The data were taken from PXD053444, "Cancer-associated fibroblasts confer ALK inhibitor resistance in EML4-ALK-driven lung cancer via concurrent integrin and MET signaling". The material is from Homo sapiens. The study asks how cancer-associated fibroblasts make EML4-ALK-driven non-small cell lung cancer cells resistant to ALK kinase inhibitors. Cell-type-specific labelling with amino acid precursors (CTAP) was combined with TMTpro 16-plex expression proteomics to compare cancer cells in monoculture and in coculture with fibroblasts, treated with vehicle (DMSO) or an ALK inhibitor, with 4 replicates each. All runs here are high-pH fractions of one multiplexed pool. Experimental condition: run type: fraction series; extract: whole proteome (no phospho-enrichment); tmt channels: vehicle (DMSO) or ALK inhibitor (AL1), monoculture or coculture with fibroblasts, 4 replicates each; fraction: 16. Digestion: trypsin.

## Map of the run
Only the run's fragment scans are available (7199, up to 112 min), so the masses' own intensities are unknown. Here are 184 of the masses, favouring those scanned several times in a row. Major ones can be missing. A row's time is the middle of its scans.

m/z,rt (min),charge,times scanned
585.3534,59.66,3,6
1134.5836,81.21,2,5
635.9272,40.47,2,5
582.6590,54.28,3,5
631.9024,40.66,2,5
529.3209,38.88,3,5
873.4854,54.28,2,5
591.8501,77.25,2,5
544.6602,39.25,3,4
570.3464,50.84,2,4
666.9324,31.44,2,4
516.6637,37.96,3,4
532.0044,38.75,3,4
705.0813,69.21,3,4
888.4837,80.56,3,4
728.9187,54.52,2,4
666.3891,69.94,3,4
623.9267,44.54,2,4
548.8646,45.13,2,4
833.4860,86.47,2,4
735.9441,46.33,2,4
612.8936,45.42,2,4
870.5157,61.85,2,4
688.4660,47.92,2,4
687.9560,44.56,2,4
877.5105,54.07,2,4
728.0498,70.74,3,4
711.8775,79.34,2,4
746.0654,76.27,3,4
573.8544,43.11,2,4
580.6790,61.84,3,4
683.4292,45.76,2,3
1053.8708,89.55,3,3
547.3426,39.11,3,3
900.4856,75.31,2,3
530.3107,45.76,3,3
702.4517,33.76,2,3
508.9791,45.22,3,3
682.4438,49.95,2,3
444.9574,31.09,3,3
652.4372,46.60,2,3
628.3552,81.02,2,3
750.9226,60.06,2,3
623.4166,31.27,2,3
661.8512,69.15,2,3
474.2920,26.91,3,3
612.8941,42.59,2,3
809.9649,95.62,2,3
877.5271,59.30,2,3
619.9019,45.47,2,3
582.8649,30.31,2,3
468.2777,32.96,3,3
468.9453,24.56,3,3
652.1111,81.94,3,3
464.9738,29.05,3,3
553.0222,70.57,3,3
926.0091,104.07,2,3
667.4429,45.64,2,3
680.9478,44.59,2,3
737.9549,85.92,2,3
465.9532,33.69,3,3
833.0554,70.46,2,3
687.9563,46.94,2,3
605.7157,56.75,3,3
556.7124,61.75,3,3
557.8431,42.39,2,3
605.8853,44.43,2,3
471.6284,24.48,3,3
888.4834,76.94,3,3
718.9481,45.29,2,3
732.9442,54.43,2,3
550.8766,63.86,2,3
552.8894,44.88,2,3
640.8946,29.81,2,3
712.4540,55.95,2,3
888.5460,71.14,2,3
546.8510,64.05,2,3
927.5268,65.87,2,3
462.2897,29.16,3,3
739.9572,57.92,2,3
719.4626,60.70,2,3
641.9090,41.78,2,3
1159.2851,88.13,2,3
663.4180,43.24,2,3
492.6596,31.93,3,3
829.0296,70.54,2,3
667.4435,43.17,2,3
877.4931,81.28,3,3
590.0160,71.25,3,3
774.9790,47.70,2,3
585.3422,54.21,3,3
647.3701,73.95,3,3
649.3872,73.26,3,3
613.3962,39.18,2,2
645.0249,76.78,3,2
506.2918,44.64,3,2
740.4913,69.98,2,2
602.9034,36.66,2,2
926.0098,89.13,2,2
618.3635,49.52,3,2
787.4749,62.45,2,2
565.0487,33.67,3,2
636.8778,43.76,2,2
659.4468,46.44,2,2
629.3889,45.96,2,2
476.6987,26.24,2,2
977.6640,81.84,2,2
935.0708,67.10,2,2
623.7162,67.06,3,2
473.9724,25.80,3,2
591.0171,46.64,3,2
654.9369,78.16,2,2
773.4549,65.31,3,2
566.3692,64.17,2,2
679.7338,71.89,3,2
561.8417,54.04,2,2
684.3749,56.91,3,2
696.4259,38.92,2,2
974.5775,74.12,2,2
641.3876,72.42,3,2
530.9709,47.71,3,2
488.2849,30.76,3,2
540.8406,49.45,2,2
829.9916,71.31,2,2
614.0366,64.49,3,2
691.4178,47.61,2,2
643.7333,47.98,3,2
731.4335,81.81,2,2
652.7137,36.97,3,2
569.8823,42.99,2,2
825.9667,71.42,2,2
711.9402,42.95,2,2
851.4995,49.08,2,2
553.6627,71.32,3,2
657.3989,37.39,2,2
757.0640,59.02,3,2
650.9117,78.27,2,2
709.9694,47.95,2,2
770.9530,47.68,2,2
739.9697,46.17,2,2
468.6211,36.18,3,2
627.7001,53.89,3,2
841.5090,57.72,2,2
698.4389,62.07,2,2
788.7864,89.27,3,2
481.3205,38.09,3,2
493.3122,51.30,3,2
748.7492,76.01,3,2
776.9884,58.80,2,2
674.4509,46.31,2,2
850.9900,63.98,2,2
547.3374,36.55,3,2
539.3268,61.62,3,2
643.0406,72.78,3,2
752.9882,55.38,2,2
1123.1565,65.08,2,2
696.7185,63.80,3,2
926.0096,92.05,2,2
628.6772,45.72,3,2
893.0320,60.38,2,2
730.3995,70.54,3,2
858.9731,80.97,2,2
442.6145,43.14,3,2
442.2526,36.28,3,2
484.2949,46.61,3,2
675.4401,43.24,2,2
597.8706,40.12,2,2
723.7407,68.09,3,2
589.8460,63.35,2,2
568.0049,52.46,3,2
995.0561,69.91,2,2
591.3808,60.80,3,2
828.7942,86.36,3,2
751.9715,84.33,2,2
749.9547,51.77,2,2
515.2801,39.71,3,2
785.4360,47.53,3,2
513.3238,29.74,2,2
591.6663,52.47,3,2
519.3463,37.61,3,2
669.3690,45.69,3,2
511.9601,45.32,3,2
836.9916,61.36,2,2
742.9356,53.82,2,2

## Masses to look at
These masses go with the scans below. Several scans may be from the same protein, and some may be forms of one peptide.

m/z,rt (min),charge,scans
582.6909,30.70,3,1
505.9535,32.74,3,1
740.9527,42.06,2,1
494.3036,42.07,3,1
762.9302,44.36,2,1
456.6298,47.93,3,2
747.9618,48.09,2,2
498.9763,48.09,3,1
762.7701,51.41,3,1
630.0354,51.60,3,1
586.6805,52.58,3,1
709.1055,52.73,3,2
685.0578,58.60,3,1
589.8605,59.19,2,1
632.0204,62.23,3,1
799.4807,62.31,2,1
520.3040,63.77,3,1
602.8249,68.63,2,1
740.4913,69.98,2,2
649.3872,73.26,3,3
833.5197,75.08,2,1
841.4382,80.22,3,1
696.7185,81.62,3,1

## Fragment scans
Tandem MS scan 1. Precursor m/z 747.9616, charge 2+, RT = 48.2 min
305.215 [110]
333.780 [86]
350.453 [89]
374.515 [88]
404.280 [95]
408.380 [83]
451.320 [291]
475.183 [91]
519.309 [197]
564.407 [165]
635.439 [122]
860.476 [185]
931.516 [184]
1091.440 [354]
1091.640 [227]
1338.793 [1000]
Fragment matches:
ion	m/z
y1	451.320
y2	564.407
y3	635.439
y8	1091.640
b1	404.280
b2	519.309
b6	860.476
b7	931.516
tag ion	305.215
Top hit: [TMTpro]-VDGANVALK[TMTpro] (0.99)
Protein: Protein transport protein Sec31A (SEC31A, O94979)

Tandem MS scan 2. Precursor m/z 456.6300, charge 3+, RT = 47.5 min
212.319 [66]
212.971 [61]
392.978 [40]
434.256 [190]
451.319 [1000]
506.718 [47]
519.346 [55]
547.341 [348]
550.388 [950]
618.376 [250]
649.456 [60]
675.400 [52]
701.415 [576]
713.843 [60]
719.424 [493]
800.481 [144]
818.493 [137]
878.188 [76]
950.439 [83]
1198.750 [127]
Fragment matches:
ion	m/z
y1	451.319
y2	550.388
y3	649.456
b1	434.256
b2	547.341
b3	618.376
b4	719.424
b5	818.493
b4-18	701.415
b5-18	800.481
a2	519.346
Top hit: [TMTpro]-EIATVVK[TMTpro] (0.99)
Protein: Aspartate aminotransferase, mitochondrial (GOT2, P00505)

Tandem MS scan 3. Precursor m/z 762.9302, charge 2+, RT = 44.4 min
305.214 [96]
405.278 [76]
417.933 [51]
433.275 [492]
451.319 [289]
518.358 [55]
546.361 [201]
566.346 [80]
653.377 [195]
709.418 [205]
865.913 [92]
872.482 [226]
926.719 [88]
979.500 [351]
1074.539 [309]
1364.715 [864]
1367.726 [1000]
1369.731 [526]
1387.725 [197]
Fragment matches:
ion	m/z
y1	451.319
y2	566.346
y3	653.377
y5	979.500
b1	433.275
b2	546.361
b3	709.418
b4	872.482
b6	1074.539
a1	405.278
a2	518.358
tag ion	305.214
Top hit: [TMTpro]-QIYYSDK[TMTpro] (0.99)
Protein: Cyclin-dependent kinases regulatory subunit 1 (CKS1B, P61024) (or a close relative)

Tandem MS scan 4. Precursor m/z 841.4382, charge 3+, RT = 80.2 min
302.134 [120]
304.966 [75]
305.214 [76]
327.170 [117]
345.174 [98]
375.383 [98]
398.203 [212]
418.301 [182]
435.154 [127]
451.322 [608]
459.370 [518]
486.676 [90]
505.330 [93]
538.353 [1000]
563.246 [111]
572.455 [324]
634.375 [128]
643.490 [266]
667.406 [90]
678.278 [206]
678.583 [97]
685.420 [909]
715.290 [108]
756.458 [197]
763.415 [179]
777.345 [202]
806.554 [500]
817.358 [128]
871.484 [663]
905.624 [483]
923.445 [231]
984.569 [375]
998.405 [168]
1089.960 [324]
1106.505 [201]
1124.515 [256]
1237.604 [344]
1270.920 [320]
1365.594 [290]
Fragment matches:
ion	m/z
y1	451.322
y2	538.353
y3	685.420
y4	756.458
y5	871.484
y6	984.569
b1	418.301
b2	505.330
b3	634.375
b4	763.415
b5	923.445
b7	1124.515
b8	1237.604
y3-18	667.406
b7-18	1106.505
internal-SDV	302.134
tag ion	305.214
Top hit: [TMTpro]-LSEEC[Carbamidomethyl]NSLSDVLDAFSK[TMTpro] (0.99)
Protein: FAST kinase domain-containing protein 2, mitochondrial (FASTKD2, Q9NYY8)

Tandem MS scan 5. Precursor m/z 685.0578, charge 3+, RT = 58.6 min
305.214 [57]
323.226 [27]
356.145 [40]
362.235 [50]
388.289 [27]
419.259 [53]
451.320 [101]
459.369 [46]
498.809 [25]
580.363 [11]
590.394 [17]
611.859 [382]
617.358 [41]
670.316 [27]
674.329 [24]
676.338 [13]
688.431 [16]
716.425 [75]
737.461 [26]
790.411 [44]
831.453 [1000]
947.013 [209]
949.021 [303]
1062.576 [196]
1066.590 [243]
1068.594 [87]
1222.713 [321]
Fragment matches:
ion	m/z
y1	451.320
y5^2	498.809
y7	1222.713
y7^2	611.859
b1	362.235
b2	419.259
b4	617.358
b5	716.425
b6	831.453
y2-17	590.394
y3-17	737.461
a5	688.431
internal-PEE	356.145
tag ion	305.214
Top hit: [TMTpro]-GGPTVDPEELFRK[TMTpro] (0.99)
Protein: DnaJ homolog subfamily A member 3, mitochondrial (DNAJA3, Q96EY1)

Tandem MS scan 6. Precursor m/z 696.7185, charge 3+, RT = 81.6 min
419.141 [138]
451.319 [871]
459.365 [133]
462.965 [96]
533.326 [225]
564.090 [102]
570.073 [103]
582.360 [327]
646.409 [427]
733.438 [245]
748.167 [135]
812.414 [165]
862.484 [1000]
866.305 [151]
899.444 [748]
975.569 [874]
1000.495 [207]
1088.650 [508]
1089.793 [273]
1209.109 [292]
Fragment matches:
ion	m/z
y1	451.319
y2	582.360
y4	812.414
y5	899.444
y6	1000.495
b2	533.326
b3	646.409
b4	733.438
b5	862.484
b6	975.569
b7	1088.650
internal-TSDD	419.141
Top hit: [TMTpro]-DIISELLTSDDMK[TMTpro] (0.99)
Protein: FAST kinase domain-containing protein 2, mitochondrial (FASTKD2, Q9NYY8)

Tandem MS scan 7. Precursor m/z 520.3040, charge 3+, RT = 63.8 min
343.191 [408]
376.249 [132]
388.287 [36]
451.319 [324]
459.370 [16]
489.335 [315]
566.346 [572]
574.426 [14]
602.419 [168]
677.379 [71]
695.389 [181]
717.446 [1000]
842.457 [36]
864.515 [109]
Fragment matches:
ion	m/z
y1	451.319
y2	566.346
y3	695.389
y4	842.457
b1	376.249
b2	489.335
b3	602.419
b4	717.446
b5	864.515
y3-18	677.379
a3	574.426
Top hit: [TMTpro]-ALLDFEDK[TMTpro] (0.99)
Protein: Major vault protein (MVP, Q14764)

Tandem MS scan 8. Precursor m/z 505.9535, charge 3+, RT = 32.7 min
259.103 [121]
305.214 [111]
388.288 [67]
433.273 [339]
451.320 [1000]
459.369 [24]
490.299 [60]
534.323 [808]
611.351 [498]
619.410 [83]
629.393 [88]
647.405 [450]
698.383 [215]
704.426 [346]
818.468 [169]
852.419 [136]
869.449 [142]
Fragment matches:
ion	m/z
y1	451.320
y2	611.351
y3	698.383
y5	869.449
b1	433.273
b2	534.323
b3	647.405
b4	704.426
b5	818.468
y5-17	852.419
b3-18	629.393
a3	619.410
internal-GNS	259.103
tag ion	305.214
Top hit: [TMTpro]-QTIGNSC[Carbamidomethyl]K[TMTpro] (0.99)
Protein: Eukaryotic translation initiation factor 5 (EIF5, P55010)

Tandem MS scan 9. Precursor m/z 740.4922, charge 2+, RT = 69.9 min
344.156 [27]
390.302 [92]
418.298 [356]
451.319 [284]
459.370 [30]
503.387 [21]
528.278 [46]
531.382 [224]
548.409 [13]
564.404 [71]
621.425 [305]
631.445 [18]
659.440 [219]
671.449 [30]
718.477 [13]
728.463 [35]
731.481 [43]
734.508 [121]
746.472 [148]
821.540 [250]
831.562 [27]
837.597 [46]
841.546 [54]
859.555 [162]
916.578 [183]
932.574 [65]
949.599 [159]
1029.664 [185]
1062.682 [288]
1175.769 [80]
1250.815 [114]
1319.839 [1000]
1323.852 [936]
Fragment matches:
ion	m/z
y1	451.319
y2	564.404
y3	621.425
y4	734.508
y5	821.540
y6	949.599
y7	1062.682
b1	418.298
b2	531.382
b3	659.440
b4	746.472
b5	859.555
b6	916.578
b7	1029.664
y6-17	932.574
b4-18	728.463
b5-18	841.546
a1	390.302
a2	503.387
a3	631.445
a4	718.477
a5	831.562
p-18^2	731.481
Top hit: [TMTpro]-LLQSLGLK[TMTpro] (0.99)
Protein: Major vault protein (MVP, Q14764)

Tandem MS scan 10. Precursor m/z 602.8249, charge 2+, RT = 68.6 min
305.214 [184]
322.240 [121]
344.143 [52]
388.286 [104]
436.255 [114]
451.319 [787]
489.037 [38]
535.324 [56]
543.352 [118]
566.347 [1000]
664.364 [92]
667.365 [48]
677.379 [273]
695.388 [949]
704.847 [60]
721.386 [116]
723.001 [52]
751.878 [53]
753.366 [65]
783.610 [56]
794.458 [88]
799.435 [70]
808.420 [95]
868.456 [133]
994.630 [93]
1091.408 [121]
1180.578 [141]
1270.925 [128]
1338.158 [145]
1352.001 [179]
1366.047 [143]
Fragment matches: -
Top hit: no peptide assigned

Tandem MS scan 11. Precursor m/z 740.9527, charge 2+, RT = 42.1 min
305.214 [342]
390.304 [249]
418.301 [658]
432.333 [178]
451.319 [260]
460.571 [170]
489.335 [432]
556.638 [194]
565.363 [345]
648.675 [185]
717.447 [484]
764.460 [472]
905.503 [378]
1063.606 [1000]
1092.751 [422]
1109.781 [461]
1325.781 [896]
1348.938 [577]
Fragment matches:
ion	m/z
y1	451.319
y2	565.363
y4	764.460
y7	1063.606
b1	418.301
b2	489.335
b4	717.447
a1	390.304
tag ion	305.214
Top hit: [TMTpro]-IAVEAQNK[TMTpro] (0.98)
Protein: Nucleoprotein TPR (TPR, P12270)

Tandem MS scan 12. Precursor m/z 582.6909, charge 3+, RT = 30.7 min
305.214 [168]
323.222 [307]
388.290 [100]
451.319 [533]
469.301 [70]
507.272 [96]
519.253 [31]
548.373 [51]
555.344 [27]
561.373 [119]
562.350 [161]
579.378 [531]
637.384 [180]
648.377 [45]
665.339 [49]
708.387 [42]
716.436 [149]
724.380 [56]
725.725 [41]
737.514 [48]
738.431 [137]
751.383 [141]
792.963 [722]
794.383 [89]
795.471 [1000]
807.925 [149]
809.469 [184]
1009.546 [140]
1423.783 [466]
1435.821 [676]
Fragment matches:
ion	m/z
y1	451.319
y3	637.384
y4	738.431
y5	809.469
y7	1009.546
b1	737.514
b3^2	469.301
b5^2	555.344
b7^2	648.377
y2-18	562.350
tag ion	305.214
Top hit: [TMTpro]-K[TMTpro]AEATGEK[TMTpro] (0.99)
Protein: High mobility group protein HMGI-C (HMGA2, P52926)

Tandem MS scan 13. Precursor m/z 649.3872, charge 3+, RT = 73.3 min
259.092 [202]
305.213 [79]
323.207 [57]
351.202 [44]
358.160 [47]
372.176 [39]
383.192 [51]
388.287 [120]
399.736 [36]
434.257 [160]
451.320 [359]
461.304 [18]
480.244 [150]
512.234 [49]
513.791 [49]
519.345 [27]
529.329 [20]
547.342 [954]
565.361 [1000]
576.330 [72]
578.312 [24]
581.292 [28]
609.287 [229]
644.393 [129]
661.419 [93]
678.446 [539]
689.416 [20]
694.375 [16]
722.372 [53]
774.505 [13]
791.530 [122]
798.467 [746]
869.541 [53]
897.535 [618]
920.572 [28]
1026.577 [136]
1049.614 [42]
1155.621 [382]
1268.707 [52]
Fragment matches:
ion	m/z
y1	451.320
y2	565.361
y3	678.446
y4	791.530
y5	920.572
y6	1049.614
b1	434.257
b2	547.342
b3	644.393
b5	798.467
b6	897.535
b7	1026.577
b8	1155.621
b9	1268.707
y3-17	661.419
y4-17	774.505
b2-18	529.329
a2	519.345
a6	869.541
internal-EE	259.092
internal-PPGV	351.202
internal-VEE	358.160
internal-EEL	372.176
internal-PGVE	383.192
internal-PPGVE	480.244
internal-PGVEE	512.234
internal-PPGVEE	609.287
tag ion	305.213
Top hit: [TMTpro]-ELPPGVEELLNK[TMTpro] (0.99)
Protein: Major vault protein (MVP, Q14764)

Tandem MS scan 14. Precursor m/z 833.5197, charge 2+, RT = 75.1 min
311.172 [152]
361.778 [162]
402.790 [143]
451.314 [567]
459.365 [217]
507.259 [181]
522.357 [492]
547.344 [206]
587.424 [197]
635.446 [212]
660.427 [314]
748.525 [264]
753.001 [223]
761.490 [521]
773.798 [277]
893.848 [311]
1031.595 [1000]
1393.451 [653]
Fragment matches:
ion	m/z
y1	451.314
y2	522.357
y3	635.446
y4	748.525
b2	547.344
b3	660.427
b6	1031.595
Top hit: [TMTpro]-ELIEELIAK[TMTpro] (0.90)
Protein: Nucleolar protein 14 (NOP14, P78316)

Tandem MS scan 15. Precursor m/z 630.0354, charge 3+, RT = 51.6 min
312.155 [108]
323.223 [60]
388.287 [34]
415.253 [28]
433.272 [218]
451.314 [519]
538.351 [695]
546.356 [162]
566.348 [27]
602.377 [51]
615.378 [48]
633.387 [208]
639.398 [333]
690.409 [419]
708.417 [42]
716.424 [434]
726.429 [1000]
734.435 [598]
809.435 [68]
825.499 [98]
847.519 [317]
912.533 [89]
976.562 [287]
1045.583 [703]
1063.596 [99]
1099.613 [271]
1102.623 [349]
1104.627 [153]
Fragment matches:
ion	m/z
y2	538.351
y3	639.398
y4	726.429
y5	825.499
y6	912.533
b1	433.272
b2	546.356
b3	633.387
b4	734.435
b5	847.519
b6	976.562
b7	1063.596
y4-18	708.417
b3-18	615.378
b4-18	716.424
b7-18	1045.583
internal-ISTL	415.253
Top hit: [TMTpro]-QISTLESVSTSK[TMTpro] (0.99)
Protein: E3 UFM1-protein ligase 1 (UFL1, O94874)

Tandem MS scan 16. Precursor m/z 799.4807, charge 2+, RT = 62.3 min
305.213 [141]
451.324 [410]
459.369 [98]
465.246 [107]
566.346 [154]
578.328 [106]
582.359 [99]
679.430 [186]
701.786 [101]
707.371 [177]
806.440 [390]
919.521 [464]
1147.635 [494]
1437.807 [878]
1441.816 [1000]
Fragment matches:
ion	m/z
y1	451.324
y2	566.346
y3	679.430
b1	465.246
b2	578.328
b3	707.371
b4	806.440
b5	919.521
b7	1147.635
tag ion	305.213
Top hit: [TMTpro]-C[Carbamidomethyl]IEVLIDK[TMTpro] (0.99)
Protein: Cullin-2 (CUL2, Q13617)

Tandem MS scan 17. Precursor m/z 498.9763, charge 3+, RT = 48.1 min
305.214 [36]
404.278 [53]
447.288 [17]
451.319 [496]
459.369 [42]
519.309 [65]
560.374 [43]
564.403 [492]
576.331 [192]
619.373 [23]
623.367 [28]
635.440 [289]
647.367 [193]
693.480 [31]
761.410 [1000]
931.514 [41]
Same neutral mass as scan 1, at another charge and at about the same time. Recurring here: scan 1's b1, b2, b7, y1, y2 and y3.
Fragment matches:
ion	m/z
y1	451.319
y2	564.403
y3	635.440
b1	404.278
b2	519.309
b3	576.331
b4	647.367
b5	761.410
b7	931.514
a4	619.373
tag ion	305.214
Top hit: [TMTpro]-VDGANVALK[TMTpro] (0.99)
Protein: Protein transport protein Sec31A (SEC31A, O94979)

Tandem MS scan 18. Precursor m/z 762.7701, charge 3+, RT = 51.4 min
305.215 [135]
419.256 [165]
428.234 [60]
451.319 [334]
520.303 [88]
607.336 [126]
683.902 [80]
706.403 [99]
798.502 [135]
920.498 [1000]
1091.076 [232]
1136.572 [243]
Fragment matches:
ion	m/z
y1	451.319
y4	798.502
y9^2	683.902
b1	419.256
b2	520.303
b3	607.336
b4	706.403
b6	920.498
b8	1136.572
tag ion	305.215
Top hit: [TMTpro]-NTSVVDSEPVRFTVK[TMTpro] (0.99)
Protein: Nexilin (NEXN, Q0ZGT2)

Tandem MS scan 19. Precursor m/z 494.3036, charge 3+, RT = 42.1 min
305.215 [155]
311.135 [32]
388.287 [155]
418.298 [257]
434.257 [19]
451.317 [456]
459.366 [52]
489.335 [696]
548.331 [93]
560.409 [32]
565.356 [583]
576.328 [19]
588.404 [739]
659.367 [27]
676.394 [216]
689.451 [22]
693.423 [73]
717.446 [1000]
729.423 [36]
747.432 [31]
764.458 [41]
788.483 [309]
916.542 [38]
The same neutral mass as scan 11, at another charge and at about the same time. Shared peaks include scan 11's b1, b2, b4, y1 and y4.
Fragment matches:
ion	m/z
y1	451.317
y3	693.423
y4	764.458
b1	418.298
b2	489.335
b3	588.404
b4	717.446
b5	788.483
b6	916.542
y2-17	548.331
y3-17	676.394
y4-17	747.432
a3	560.409
a4	689.451
tag ion	305.215
Top hit: [TMTpro]-IAVEAQNK[TMTpro] (0.99)
Protein: Nucleoprotein TPR (TPR, P12270)

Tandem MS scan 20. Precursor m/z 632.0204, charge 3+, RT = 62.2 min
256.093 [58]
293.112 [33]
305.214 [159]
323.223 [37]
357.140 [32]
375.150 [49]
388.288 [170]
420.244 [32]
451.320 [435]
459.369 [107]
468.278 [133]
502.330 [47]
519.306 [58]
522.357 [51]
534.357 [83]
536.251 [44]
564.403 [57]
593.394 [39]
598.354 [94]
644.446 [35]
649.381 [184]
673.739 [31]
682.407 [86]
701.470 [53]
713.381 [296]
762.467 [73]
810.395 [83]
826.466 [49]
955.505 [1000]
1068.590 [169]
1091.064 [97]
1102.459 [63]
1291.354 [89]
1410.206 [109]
Fragment matches:
ion	m/z
y1	451.320
y2	598.354
y3	713.381
y4	826.466
b1	468.278
b3	682.407
b6	955.505
b7	1068.590
y2-64	534.357
y3-64	649.381
y4-64	762.467
internal-TGTD	375.150
tag ion	305.214
Top hit: [TMTpro]-YITGTDILDM[Oxidation]K[TMTpro] (0.99)
Protein: Transmembrane emp24 domain-containing protein 5 (TMED5, Q9Y3A6)

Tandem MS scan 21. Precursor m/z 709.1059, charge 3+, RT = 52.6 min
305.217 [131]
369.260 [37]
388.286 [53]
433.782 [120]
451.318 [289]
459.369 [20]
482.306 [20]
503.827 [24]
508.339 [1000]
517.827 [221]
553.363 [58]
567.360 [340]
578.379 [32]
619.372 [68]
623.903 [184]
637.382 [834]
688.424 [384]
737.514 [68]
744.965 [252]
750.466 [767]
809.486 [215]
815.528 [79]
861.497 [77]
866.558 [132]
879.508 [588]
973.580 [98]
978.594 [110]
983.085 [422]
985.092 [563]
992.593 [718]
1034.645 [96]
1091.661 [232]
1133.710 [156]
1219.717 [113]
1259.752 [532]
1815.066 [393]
Fragment matches:
ion	m/z
y1	451.318
y2	508.339
y3	637.382
y4	750.466
y5	879.508
y6	992.593
y7	1091.661
y9	1259.752
b1	737.514
b1^2	369.260
b2	866.558
b2^2	433.782
b3^2	482.306
b4	1034.645
b4^2	517.827
b5	1133.710
b5^2	567.360
b6^2	623.903
b7^2	688.424
b8^2	744.965
b9^2	809.486
y3-18	619.372
y5-18	861.497
Top hit: [TMTpro]-K[TMTpro]EPAVLELEGK[TMTpro] (0.99)
Protein: Adenylyl cyclase-associated protein 1 (CAP1, Q01518)

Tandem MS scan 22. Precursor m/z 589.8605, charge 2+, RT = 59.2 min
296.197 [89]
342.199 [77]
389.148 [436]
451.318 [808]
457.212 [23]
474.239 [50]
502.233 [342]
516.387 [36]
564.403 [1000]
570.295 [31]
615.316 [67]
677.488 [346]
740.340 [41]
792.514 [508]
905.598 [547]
Fragment matches:
ion	m/z
y1	451.318
y2	564.403
y3	677.488
b4	502.233
b5	615.316
a4	474.239
Top hit: [Acetyl]-MLQSLLK[TMTpro] (0.90) / [Acetyl]-MLQSIIK[TMTpro] (0.05)
Mass alone cannot separate the I and L versions.
Protein: Unconventional myosin-VI (MYO6, Q9UM54) (or a close relative)

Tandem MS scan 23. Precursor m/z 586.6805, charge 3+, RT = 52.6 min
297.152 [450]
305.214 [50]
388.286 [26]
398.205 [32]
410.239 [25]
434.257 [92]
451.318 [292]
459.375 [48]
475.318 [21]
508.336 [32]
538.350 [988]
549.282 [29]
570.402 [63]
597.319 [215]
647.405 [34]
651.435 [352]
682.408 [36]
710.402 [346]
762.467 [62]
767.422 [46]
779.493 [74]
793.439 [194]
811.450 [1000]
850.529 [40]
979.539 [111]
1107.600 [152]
Fragment matches:
ion	m/z
y1	451.318
y2	538.350
y3	651.435
y4	779.493
y5	850.529
b1	434.257
b2	597.319
b3	710.402
b4	811.450
b6	979.539
b7	1107.600
y4-17	762.467
b4-18	793.439
a3	682.408
internal-PAQ	297.152
internal-TPAQ	398.205
internal-PAQI	410.239
tag ion	305.214
Top hit: [TMTpro]-EYITPAQISK[TMTpro] (0.99)
Protein: E3 UFM1-protein ligase 1 (UFL1, O94874)

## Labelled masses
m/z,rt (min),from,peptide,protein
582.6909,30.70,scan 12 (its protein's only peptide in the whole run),[TMTpro]-K[TMTpro]AEATGEK[TMTpro],HMGA2 (rests on one peptide)
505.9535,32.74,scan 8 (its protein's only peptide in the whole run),[TMTpro]-QTIGNSC[Carbamidomethyl]K[TMTpro],EIF5 (rests on one peptide)
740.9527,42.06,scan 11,[TMTpro]-IAVEAQNK[TMTpro],TPR
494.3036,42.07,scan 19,[TMTpro]-IAVEAQNK[TMTpro],TPR
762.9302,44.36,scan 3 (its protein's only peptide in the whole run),[TMTpro]-QIYYSDK[TMTpro],CKS1B (or a close relative) (rests on one peptide)
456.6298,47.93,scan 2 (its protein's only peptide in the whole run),[TMTpro]-EIATVVK[TMTpro],GOT2 (rests on one peptide)
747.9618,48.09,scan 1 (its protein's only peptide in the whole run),[TMTpro]-VDGANVALK[TMTpro],SEC31A (rests on one peptide)
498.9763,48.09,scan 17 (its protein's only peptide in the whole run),[TMTpro]-VDGANVALK[TMTpro],SEC31A (rests on one peptide)
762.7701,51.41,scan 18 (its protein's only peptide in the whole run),[TMTpro]-NTSVVDSEPVRFTVK[TMTpro],NEXN (rests on one peptide)
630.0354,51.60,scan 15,[TMTpro]-QISTLESVSTSK[TMTpro],UFL1
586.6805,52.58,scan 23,[TMTpro]-EYITPAQISK[TMTpro],UFL1
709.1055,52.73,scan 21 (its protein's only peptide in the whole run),[TMTpro]-K[TMTpro]EPAVLELEGK[TMTpro],CAP1 (rests on one peptide)
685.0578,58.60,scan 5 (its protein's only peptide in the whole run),[TMTpro]-GGPTVDPEELFRK[TMTpro],DNAJA3 (rests on one peptide)
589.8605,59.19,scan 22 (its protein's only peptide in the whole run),[Acetyl]-MLQSLLK[TMTpro],MYO6 (or a close relative) (rests on one peptide)
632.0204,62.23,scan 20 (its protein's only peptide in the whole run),[TMTpro]-YITGTDILDM[Oxidation]K[TMTpro],TMED5 (rests on one peptide)
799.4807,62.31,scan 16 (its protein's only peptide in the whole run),[TMTpro]-C[Carbamidomethyl]IEVLIDK[TMTpro],CUL2 (rests on one peptide)
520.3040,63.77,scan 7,[TMTpro]-ALLDFEDK[TMTpro],MVP
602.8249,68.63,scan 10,no label,-
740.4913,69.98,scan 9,[TMTpro]-LLQSLGLK[TMTpro],MVP
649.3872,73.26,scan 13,[TMTpro]-ELPPGVEELLNK[TMTpro],MVP
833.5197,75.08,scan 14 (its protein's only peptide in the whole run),[TMTpro]-ELIEELIAK[TMTpro],NOP14 (rests on one peptide)
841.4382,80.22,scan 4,[TMTpro]-LSEEC[Carbamidomethyl]NSLSDVLDAFSK[TMTpro],FASTKD2
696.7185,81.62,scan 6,[TMTpro]-DIISELLTSDDMK[TMTpro],FASTKD2

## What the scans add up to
- Scans 4 and 6: 2 peptides of FAST kinase domain-containing protein 2, mitochondrial (FASTKD2, Q9NYY8). These scans cover residues 159-175 and 523-535 of its 710 residues.
- Scans 7, 9 and 13: 3 peptides of Major vault protein (MVP, Q14764). These scans cover residues 125-132, 418-429 and 821-828 of its 893 residues.
- Scans 15 and 23: 2 peptides of E3 UFM1-protein ligase 1 (UFL1, O94874). These scans cover residues 55-64 and 403-414 of its 794 residues.